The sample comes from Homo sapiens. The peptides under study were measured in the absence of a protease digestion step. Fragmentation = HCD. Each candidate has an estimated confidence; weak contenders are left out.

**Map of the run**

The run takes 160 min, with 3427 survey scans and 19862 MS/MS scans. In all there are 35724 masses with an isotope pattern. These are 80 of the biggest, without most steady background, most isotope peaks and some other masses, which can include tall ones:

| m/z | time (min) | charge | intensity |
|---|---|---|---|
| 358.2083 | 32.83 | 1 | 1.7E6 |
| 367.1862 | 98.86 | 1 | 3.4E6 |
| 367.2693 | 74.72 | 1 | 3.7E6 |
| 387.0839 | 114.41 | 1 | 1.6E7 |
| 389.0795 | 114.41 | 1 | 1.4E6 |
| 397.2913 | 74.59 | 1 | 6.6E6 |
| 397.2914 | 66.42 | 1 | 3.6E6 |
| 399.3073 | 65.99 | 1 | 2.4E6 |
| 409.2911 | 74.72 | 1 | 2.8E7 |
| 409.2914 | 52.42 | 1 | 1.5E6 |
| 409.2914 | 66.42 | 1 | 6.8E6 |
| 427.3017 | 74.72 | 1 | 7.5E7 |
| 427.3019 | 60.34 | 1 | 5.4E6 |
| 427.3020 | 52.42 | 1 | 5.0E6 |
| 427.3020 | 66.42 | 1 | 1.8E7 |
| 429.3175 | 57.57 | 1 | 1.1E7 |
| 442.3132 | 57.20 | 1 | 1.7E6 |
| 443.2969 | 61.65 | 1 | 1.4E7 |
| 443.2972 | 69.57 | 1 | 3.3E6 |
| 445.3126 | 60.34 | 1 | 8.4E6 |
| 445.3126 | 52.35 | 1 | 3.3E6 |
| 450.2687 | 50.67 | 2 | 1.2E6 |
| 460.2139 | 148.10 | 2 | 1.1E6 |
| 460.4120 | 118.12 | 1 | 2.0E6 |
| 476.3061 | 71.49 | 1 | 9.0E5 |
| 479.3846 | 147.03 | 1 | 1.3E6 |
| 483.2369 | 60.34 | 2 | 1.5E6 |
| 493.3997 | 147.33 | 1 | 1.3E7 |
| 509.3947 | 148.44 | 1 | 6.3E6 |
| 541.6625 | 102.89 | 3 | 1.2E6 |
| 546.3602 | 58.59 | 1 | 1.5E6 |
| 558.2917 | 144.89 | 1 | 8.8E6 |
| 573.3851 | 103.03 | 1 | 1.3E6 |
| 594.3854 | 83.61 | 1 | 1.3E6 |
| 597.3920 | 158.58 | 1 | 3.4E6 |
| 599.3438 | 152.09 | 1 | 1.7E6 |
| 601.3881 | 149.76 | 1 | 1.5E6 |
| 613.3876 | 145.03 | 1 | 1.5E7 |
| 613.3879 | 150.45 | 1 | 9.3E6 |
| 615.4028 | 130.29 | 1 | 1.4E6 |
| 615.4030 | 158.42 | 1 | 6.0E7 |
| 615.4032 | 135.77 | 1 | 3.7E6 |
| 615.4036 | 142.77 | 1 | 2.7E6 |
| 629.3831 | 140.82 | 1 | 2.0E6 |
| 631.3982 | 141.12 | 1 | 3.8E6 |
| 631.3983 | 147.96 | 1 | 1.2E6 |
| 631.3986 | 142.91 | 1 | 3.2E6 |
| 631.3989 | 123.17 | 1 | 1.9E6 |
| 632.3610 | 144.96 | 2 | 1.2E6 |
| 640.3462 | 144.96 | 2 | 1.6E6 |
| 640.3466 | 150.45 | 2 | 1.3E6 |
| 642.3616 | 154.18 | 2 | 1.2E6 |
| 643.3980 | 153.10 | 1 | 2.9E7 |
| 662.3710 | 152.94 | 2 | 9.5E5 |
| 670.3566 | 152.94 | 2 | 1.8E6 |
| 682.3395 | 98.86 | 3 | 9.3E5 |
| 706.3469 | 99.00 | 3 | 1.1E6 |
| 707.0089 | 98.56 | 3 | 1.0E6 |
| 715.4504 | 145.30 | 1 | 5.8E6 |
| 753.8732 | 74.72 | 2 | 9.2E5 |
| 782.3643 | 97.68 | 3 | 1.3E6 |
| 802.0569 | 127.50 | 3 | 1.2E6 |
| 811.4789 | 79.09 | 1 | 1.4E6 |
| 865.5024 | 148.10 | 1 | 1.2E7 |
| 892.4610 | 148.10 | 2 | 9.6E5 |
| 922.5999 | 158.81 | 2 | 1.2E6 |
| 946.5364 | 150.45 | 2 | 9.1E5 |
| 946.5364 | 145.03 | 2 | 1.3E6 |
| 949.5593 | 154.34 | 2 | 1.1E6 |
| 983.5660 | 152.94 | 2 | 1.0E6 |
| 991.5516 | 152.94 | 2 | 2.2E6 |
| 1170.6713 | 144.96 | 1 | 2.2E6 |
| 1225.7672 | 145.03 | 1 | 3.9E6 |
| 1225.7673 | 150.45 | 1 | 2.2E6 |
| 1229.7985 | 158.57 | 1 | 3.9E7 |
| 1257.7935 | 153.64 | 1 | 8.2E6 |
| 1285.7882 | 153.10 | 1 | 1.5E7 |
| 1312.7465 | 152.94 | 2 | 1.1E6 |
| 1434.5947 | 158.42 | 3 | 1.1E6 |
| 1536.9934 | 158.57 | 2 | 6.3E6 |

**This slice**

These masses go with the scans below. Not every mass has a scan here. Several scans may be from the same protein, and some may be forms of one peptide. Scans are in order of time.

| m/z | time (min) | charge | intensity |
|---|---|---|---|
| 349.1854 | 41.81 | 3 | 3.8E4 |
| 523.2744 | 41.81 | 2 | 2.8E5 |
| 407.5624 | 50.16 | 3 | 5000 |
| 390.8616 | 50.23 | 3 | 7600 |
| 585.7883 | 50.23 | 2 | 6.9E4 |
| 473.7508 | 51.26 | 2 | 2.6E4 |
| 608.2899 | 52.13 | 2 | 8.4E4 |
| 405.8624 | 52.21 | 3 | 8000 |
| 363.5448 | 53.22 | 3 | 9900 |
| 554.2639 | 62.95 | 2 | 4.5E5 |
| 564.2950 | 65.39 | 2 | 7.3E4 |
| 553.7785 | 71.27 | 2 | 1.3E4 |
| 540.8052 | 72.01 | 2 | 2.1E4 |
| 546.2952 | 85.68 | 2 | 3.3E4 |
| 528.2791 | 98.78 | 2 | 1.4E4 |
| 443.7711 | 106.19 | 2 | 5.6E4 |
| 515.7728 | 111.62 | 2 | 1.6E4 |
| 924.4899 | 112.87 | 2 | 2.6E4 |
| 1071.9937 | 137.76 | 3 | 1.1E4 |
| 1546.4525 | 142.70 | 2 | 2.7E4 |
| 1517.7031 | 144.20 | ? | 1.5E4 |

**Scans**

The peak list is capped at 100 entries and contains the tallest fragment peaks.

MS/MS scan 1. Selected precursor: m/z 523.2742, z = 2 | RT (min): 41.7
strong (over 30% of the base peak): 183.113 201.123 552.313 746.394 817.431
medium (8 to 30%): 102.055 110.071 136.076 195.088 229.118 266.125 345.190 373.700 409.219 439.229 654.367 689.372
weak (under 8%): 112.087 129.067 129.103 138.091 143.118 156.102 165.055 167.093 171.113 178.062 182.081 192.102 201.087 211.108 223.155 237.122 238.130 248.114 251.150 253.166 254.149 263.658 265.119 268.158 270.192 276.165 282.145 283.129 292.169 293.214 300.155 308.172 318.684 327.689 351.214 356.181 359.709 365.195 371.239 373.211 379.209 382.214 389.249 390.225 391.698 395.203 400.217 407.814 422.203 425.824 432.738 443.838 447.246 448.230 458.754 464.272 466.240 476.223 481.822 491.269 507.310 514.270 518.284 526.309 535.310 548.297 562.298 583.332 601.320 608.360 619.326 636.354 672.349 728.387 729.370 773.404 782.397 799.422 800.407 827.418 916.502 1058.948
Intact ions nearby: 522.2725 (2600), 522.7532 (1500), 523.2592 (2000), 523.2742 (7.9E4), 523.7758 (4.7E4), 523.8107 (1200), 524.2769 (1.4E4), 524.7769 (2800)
Rank 1: EVAGHLRTY
Chance of being right: 99%
From: Nuclear pore membrane glycoprotein 210 (NUP210, Q8TEM1)
Fragment ions: a1 102.06 | immonium H 110.07 | immonium R-NH3 112.09 | int AG 129.07 | immonium Y 136.08 | int VA-CO 143.12 | int GH-CO 167.09 | int VA 171.11 | y1 182.08 | int GH 195.09 | a2 201.12 | b2-H2O 211.11 | int HL-CO 223.16 | b2 229.12 | int HL 251.15 | y2-H2O 265.12 | int AGH 266.13 | int LR 270.19 | b3-H2O 282.15 | y2 283.13 | b3 300.16 | int GHL 308.17 | y5^2 345.19 | int VAGH 365.20 | int LRT 371.24 | b7-H2O^2 373.21 | y6^2 373.70 | int AGHL 379.21 | b7^2 382.21 | y7-H2O^2 400.22 | y7^2 409.22 | y3-NH3 422.20 | b8^2 432.74 | y3 439.23 | y8^2 458.75 | int GHLR 464.27 | b5-H2O 476.22 | prec-H2O^2 514.27 | y4 552.31 | y5-NH3 672.35 | y5 689.37 | y6-H2O 728.39 | y6-NH3 729.37 | y6 746.39 | y7-H2O 799.42 | y7-NH3 800.41 | y7 817.43 | y8 916.50

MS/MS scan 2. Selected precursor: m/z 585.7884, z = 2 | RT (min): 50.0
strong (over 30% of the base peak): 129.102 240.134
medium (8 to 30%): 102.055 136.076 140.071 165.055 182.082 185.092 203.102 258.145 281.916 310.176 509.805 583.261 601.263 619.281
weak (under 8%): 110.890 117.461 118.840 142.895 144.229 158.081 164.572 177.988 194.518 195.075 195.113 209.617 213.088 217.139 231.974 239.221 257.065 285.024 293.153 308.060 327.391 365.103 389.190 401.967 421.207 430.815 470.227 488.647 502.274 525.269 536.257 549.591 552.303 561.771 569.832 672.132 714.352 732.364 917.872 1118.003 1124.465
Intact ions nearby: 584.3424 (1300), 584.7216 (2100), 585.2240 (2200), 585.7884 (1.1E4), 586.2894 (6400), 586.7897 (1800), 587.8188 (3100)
Rank 1: KEMTEIEKY
Chance of being right: 99%
From: ATP-binding cassette sub-family B member 10, mitochondrial (ABCB10, Q9NRK6)
Fragment ions: immonium E 102.06 | immonium Y 136.08 | y1 182.08 | b2-H2O 240.13 | b2 258.15 | y2-NH3 293.15 | y2 310.18 | b3 389.19 | y3-H2O 421.21 | y4 552.30 | b5-H2O 601.26 | b5 619.28 | b6-H2O 714.35 | b6 732.36

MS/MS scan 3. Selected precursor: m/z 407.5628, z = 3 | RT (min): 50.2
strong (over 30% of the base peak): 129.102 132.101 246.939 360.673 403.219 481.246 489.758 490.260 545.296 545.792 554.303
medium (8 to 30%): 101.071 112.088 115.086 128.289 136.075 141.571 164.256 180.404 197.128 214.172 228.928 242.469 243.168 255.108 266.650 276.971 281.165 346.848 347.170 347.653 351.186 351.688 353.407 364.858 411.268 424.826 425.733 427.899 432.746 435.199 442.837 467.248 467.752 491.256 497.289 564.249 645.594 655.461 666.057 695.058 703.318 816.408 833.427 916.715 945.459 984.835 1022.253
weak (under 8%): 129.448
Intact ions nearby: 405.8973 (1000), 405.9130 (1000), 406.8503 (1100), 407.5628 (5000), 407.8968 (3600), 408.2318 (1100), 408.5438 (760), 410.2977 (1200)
Rank 1: DRYERLQKI
Chance of being right: 99%
From: CTP synthase 2 (CTPS2, Q9NRF8)
Fragment ions: immonium Q 101.07 | immonium R-NH3 112.09 | y1 132.10 | immonium Y 136.08 | y2-NH3 243.17 | b2-NH3 255.11 | b5^2 360.67 | b3 435.20 | b7^2 481.25 | b8^2 545.30 | b4 564.25 | b5-NH3 703.32 | b6-NH3 816.41 | b6 833.43

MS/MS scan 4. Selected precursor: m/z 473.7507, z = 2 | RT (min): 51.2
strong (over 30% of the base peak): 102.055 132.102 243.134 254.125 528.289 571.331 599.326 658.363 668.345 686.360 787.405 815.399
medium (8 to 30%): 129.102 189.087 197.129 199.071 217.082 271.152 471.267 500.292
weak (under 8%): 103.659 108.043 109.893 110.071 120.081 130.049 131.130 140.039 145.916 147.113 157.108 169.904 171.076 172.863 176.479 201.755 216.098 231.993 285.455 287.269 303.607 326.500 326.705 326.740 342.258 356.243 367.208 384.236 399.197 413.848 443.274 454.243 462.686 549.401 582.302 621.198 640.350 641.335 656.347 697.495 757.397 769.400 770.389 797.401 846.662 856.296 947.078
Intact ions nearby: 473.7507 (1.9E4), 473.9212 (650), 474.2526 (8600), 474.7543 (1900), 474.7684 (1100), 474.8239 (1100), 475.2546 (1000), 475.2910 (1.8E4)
Rank 1: NRISGASEL
Chance of being right: 99%
From: Toll-like receptor 9 (TLR9, Q9NR96)
Fragment ions: immonium E 102.06 | y1 132.10 | int SE-CO 189.09 | int SE-H2O 199.07 | int SGA 216.10 | int SE 217.08 | y2-H2O 243.13 | b2-NH3 254.13 | b2 271.15 | a3 356.24 | b3-NH3 367.21 | b3 384.24 | b8-H2O^2 399.20 | a4 443.27 | b4-NH3 454.24 | b4 471.27 | a5 500.29 | b5 528.29 | a6 571.33 | b6-NH3 582.30 | b6 599.33 | a7 658.36 | b7-H2O 668.35 | b7 686.36 | a8 787.41 | b8 815.40

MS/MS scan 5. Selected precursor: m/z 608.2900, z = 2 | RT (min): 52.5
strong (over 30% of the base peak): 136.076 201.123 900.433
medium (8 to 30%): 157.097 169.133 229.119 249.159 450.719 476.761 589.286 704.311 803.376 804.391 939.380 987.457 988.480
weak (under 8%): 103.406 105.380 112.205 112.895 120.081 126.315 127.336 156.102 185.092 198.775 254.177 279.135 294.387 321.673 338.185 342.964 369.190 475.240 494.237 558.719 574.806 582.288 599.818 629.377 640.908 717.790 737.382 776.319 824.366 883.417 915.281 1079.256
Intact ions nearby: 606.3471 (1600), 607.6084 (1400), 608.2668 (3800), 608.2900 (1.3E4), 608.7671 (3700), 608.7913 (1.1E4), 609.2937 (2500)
Rank 1: DISPVDNHRY
Chance of being right: 99%
From: MAX gene-associated protein (MGA, Q8IWI9)
Fragment ions: immonium Y 136.08 | int SP-CO 157.10 | int SP 185.09 | a2 201.12 | b2 229.12 | y2 338.19 | y7^2 450.72 | y3 475.24 | y8^2 494.24 | y4 589.29 | y5 704.31 | y6 803.38 | y7-NH3 883.42 | y7 900.43 | y8 987.46

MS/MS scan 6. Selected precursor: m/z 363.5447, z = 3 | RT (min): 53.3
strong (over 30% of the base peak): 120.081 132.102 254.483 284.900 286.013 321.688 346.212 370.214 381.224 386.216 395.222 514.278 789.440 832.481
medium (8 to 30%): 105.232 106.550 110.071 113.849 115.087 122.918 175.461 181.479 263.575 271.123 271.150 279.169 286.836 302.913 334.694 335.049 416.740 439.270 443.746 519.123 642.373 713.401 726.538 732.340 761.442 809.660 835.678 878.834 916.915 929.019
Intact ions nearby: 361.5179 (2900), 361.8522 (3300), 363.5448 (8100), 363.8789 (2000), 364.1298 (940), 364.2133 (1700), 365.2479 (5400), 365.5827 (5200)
Rank 1: NRKDKFPAI
Chance of being right: 99%
From: Mediator of RNA polymerase II transcription subunit 16 (MED16, Q9Y2X0)
Fragment ions: immonium F 120.08 | y1 132.10 | b2 271.15 | b5^2 321.69 | b6-H2O^2 386.22 | b6^2 395.22 | b7^2 443.75 | b4 514.28 | b5 642.37 | a6 761.44 | b6 789.44

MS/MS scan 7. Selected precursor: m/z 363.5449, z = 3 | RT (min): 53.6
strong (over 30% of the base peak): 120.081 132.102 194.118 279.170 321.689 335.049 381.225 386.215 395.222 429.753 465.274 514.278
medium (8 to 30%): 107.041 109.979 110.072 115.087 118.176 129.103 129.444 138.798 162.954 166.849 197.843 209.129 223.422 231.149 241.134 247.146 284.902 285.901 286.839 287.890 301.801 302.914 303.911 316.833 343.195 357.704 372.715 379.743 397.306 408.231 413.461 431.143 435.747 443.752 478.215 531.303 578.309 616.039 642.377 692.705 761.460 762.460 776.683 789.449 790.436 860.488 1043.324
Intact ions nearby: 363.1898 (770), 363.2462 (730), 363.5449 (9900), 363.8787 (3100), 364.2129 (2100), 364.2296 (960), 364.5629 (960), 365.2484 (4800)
The same precursor as scan 6 and at about the same time. Recurring here: that scan's b4, b5, b5^2, b6, b6^2, b7^2 and y1.
Rank 1: NRKDKFPAI
Chance of being right: 95%
From: Mediator of RNA polymerase II transcription subunit 16 (MED16, Q9Y2X0)
Fragment ions: immonium F 120.08 | y1 132.10 | b5^2 321.69 | b6-H2O^2 386.22 | b6^2 395.22 | b7^2 443.75 | b4 514.28 | b5 642.38 | b6 789.45

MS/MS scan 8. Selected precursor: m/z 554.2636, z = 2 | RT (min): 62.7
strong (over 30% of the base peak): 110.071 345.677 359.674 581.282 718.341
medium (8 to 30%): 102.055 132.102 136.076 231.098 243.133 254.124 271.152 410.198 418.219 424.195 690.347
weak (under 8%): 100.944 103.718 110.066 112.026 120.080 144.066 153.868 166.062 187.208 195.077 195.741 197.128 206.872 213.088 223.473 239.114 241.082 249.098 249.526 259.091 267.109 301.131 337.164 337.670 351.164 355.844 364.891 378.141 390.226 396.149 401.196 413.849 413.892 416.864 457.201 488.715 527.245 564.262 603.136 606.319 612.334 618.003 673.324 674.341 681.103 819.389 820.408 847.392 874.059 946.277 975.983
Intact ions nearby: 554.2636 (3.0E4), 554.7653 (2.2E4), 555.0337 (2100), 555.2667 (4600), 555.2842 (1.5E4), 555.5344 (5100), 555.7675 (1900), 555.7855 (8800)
Rank 1: NRFYHEEL
Chance of being right: 99%
From: Splicing factor C9orf78 (C9orf78, Q9NZ63)
Fragment ions: immonium E 102.06 | immonium H 110.07 | immonium F 120.08 | y1 132.10 | immonium Y 136.08 | int EE-CO 231.10 | int HE-CO 239.11 | int EE-H2O 241.08 | y2-H2O 243.13 | int HE-H2O 249.10 | b2-NH3 254.12 | int EE 259.09 | int HE 267.11 | b2 271.15 | int YH 301.13 | b5-NH3^2 351.16 | b5^2 359.67 | int HEE-H2O 378.14 | a3 390.23 | int HEE 396.15 | b3-NH3 401.20 | b3 418.22 | b6^2 424.20 | b7^2 488.72 | y4 527.25 | b4-NH3 564.26 | b4 581.28 | a5 690.35 | b5 718.34

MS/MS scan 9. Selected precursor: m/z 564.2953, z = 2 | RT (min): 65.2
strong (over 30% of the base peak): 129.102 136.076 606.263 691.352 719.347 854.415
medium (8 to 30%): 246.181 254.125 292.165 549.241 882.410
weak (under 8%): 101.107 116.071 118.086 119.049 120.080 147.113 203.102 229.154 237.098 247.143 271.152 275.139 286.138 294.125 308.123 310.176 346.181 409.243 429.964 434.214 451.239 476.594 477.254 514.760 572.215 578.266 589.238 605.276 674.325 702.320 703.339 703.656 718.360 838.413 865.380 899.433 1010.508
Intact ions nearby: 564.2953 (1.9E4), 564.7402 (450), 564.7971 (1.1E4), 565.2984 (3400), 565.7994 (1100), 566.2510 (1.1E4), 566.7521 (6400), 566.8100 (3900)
Rank 1: NRYDGIYKV
Chance of being right: 99%
From: E3 ubiquitin-protein ligase UHRF1 (UHRF1, Q96T88) (or a close relative)
Fragment ions: immonium K 101.11 | y1 118.09 | immonium Y 136.08 | y2-NH3 229.15 | y2 246.18 | b2-NH3 254.13 | b2 271.15 | int DGI 286.14 | int YK 292.17 | y3 409.24 | b3 434.21 | b4 549.24 | a5 578.27 | b5-NH3 589.24 | b5 606.26 | a6 691.35 | b6-NH3 702.32 | b6 719.35 | a7 854.42 | b7-NH3 865.38 | b7 882.41 | b8 1010.51

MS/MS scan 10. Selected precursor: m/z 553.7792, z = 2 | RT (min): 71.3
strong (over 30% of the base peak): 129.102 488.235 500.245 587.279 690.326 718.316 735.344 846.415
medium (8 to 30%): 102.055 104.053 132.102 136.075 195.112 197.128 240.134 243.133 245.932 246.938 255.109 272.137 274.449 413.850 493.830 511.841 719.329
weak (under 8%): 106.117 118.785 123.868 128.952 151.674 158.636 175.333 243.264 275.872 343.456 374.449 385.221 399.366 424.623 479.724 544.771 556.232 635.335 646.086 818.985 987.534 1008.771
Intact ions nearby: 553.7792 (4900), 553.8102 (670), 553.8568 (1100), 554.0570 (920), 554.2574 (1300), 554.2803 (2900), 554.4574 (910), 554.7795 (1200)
Rank 1: DRLDSMKEL
Chance of being right: 99%
From: PAX3- and PAX7-binding protein 1 (PAXBP1, Q9Y5B6)
Fragment ions: immonium E 102.06 | immonium M 104.05 | y1 132.10 | y2-H2O 243.13 | b2-NH3 255.11 | b2 272.14 | b3 385.22 | b8-NH3^2 479.72 | b8^2 488.24 | b4 500.25 | prec-H2O^2 544.77 | b5 587.28 | a6 690.33 | b6 718.32 | b7 846.42

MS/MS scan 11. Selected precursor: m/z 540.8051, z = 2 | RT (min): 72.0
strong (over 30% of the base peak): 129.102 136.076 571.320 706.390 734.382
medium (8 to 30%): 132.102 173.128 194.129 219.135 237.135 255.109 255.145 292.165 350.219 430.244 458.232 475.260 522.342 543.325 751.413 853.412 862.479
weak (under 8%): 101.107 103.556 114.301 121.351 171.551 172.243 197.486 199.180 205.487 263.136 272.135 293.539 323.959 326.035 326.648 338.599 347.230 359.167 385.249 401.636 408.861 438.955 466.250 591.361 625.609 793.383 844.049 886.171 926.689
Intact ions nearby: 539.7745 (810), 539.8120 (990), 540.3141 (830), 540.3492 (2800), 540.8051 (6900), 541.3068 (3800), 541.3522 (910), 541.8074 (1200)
Rank 1: DRSVLYKSL
Chance of being right: 99%
From: ER membrane protein complex subunit 1 (EMC1, Q8N766)
Fragment ions: immonium K 101.11 | y1 132.10 | immonium Y 136.08 | y2 219.14 | b2-NH3 255.11 | b2 272.14 | y3 347.23 | b3 359.17 | a4 430.24 | b4 458.23 | b8-H2O^2 466.25 | b8^2 475.26 | a5 543.33 | b5 571.32 | a6 706.39 | b6 734.38 | b7 862.48

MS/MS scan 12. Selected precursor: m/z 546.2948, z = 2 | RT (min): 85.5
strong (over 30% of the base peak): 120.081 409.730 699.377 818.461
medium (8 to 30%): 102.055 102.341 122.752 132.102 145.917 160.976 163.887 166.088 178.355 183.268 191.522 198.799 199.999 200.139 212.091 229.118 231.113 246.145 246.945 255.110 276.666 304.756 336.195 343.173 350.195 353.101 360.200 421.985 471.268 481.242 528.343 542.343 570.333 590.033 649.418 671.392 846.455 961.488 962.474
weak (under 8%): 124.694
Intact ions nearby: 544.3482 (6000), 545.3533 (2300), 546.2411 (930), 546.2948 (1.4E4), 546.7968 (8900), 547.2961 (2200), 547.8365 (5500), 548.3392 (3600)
Rank 1: DRAKVEFNI
Chance of being right: 99%
From: SERPINE1 mRNA-binding protein 1 (SERBP1, Q8NC51)
Fragment ions: immonium E 102.06 | immonium F 120.08 | y1 132.10 | int AK 200.14 | y2-NH3 229.12 | y2 246.15 | b2-NH3 255.11 | b5-H2O^2 276.67 | b3 343.17 | b6^2 350.20 | b4 471.27 | a5 542.34 | b5 570.33 | b6 699.38 | b7 846.46

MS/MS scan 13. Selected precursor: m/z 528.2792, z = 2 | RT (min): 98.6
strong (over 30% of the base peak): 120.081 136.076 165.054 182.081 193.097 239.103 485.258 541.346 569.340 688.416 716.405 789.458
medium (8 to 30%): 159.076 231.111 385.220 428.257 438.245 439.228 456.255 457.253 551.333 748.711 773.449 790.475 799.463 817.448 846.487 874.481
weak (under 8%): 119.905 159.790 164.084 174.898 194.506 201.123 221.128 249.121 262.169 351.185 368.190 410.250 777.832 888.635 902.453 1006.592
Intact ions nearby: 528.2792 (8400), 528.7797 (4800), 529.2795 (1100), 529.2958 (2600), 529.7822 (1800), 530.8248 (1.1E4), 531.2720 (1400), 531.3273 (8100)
Rank 1: EVRAIFTGY
Chance of being right: 99%
From: 2',3'-cyclic-nucleotide 3'-phosphodiesterase (CNP, P09543)
Fragment ions: immonium F 120.08 | immonium Y 136.08 | int TG 159.08 | y1 182.08 | a2 201.12 | int FT-CO 221.13 | int FT-H2O 231.11 | y2 239.10 | int FT 249.12 | b3-NH3 368.19 | b3 385.22 | b4-H2O 438.25 | b4-NH3 439.23 | b4 456.26 | a5 541.35 | b5-H2O 551.33 | b5 569.34 | a6 688.42 | b6 716.41 | a7 789.46 | b7 817.45 | a8 846.49 | b8 874.48

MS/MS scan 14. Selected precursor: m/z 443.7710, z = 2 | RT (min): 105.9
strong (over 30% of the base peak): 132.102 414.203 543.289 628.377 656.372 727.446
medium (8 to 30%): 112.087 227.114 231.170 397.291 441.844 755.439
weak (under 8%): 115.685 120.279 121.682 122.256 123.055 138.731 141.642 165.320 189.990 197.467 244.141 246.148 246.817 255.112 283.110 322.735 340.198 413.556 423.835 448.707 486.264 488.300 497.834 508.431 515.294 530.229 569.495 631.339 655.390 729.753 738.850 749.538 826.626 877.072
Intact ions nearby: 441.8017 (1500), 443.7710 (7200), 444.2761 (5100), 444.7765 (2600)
Rank 1: SRLEGLVL
Chance of being right: 98%
From: Toll-like receptor 9 (TLR9, Q9NR96)
Fragment ions: immonium R-NH3 112.09 | y1 132.10 | b2-NH3 227.11 | y2 231.17 | b2 244.14 | b3-NH3 340.20 | b4 486.26 | a5 515.29 | b5 543.29 | a6 628.38 | b6 656.37 | a7 727.45 | b7 755.44

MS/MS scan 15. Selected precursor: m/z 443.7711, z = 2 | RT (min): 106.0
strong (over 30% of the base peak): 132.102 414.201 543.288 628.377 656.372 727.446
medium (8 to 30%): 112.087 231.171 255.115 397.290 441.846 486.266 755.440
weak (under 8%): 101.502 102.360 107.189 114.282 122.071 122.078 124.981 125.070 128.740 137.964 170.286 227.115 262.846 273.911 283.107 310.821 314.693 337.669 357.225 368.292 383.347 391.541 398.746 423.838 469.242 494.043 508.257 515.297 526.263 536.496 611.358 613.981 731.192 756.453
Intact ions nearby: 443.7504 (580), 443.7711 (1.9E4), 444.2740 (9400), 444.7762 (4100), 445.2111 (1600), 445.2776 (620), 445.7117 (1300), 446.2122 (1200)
The same precursor as scan 14 and at about the same time. Recurring here: that scan's b4, b5, b6, b7, y1 and y2.
Rank 1: SRLEGLVL
Chance of being right: 99%
From: Toll-like receptor 9 (TLR9, Q9NR96)
Fragment ions: immonium R-NH3 112.09 | y1 132.10 | b2-NH3 227.12 | y2 231.17 | b3 357.23 | b4-NH3 469.24 | b4 486.27 | a5 515.30 | b5-NH3 526.26 | b5 543.29 | a6 628.38 | b6 656.37 | a7 727.45 | b7 755.44

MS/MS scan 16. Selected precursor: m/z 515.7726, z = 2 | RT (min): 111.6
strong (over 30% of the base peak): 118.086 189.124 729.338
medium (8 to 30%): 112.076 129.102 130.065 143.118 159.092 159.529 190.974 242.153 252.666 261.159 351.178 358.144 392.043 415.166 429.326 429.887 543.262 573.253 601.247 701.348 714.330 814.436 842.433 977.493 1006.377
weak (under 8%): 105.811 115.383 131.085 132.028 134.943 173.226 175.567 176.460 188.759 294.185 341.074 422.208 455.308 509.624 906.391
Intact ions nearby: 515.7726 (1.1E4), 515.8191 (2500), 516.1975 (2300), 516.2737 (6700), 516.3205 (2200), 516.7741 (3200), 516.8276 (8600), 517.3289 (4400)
Rank 1: KPMEGWIAV
Chance of being right: 85%
From: Mediator of RNA polymerase II transcription subunit 16 (MED16, Q9Y2X0)
Fragment ions: y1 118.09 | immonium W 159.09 | y2 189.12 | int PME 358.14 | int PMEG 415.17 | b5 543.26 | int PMEGW 601.25 | a6 701.35 | int PMEGWI 714.33 | b6 729.34 | b7 842.43

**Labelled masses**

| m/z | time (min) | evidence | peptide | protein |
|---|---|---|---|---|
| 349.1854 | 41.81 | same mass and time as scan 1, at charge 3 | EVAGHLRTY | NUP210 |
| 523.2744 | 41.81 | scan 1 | EVAGHLRTY | NUP210 |
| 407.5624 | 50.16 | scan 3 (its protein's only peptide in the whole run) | DRYERLQKI | CTPS2 (rests on one peptide) |
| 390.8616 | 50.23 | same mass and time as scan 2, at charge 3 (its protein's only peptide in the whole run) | KEMTEIEKY | ABCB10 (rests on one peptide) |
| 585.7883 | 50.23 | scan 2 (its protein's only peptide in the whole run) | KEMTEIEKY | ABCB10 (rests on one peptide) |
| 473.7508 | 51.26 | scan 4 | NRISGASEL | TLR9 |
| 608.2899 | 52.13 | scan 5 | DISPVDNHRY | MGA |
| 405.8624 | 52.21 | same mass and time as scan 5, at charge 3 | DISPVDNHRY | MGA |
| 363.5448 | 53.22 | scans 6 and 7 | NRKDKFPAI | MED16 |
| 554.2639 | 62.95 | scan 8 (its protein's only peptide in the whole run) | NRFYHEEL | C9orf78 (rests on one peptide) |
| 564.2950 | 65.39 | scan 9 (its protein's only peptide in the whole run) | NRYDGIYKV | UHRF1 (or a close relative) (rests on one peptide) |
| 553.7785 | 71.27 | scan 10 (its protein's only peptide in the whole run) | DRLDSMKEL | PAXBP1 (rests on one peptide) |
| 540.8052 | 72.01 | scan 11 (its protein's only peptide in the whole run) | DRSVLYKSL | EMC1 (rests on one peptide) |
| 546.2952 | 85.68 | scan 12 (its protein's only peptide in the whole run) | DRAKVEFNI | SERBP1 (rests on one peptide) |
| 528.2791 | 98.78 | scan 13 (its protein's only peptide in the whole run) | EVRAIFTGY | CNP (rests on one peptide) |
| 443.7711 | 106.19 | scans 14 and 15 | SRLEGLVL | TLR9 |
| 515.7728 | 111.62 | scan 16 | KPMEGWIAV | MED16 |
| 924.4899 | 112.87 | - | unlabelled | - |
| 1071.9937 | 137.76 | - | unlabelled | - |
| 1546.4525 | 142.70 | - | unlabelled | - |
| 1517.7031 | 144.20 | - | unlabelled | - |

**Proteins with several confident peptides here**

- Scans 4, 14 and 15: 2 peptides of Toll-like receptor 9 (TLR9, Q9NR96). These scans cover residues 284-291 and 425-433 of its 1032 residues.
- Scans 6, 7 and 16: 2 peptides of Mediator of RNA polymerase II transcription subunit 16 (MED16, Q9Y2X0). These scans cover residues 174-182 and 272-280 of its 877 residues.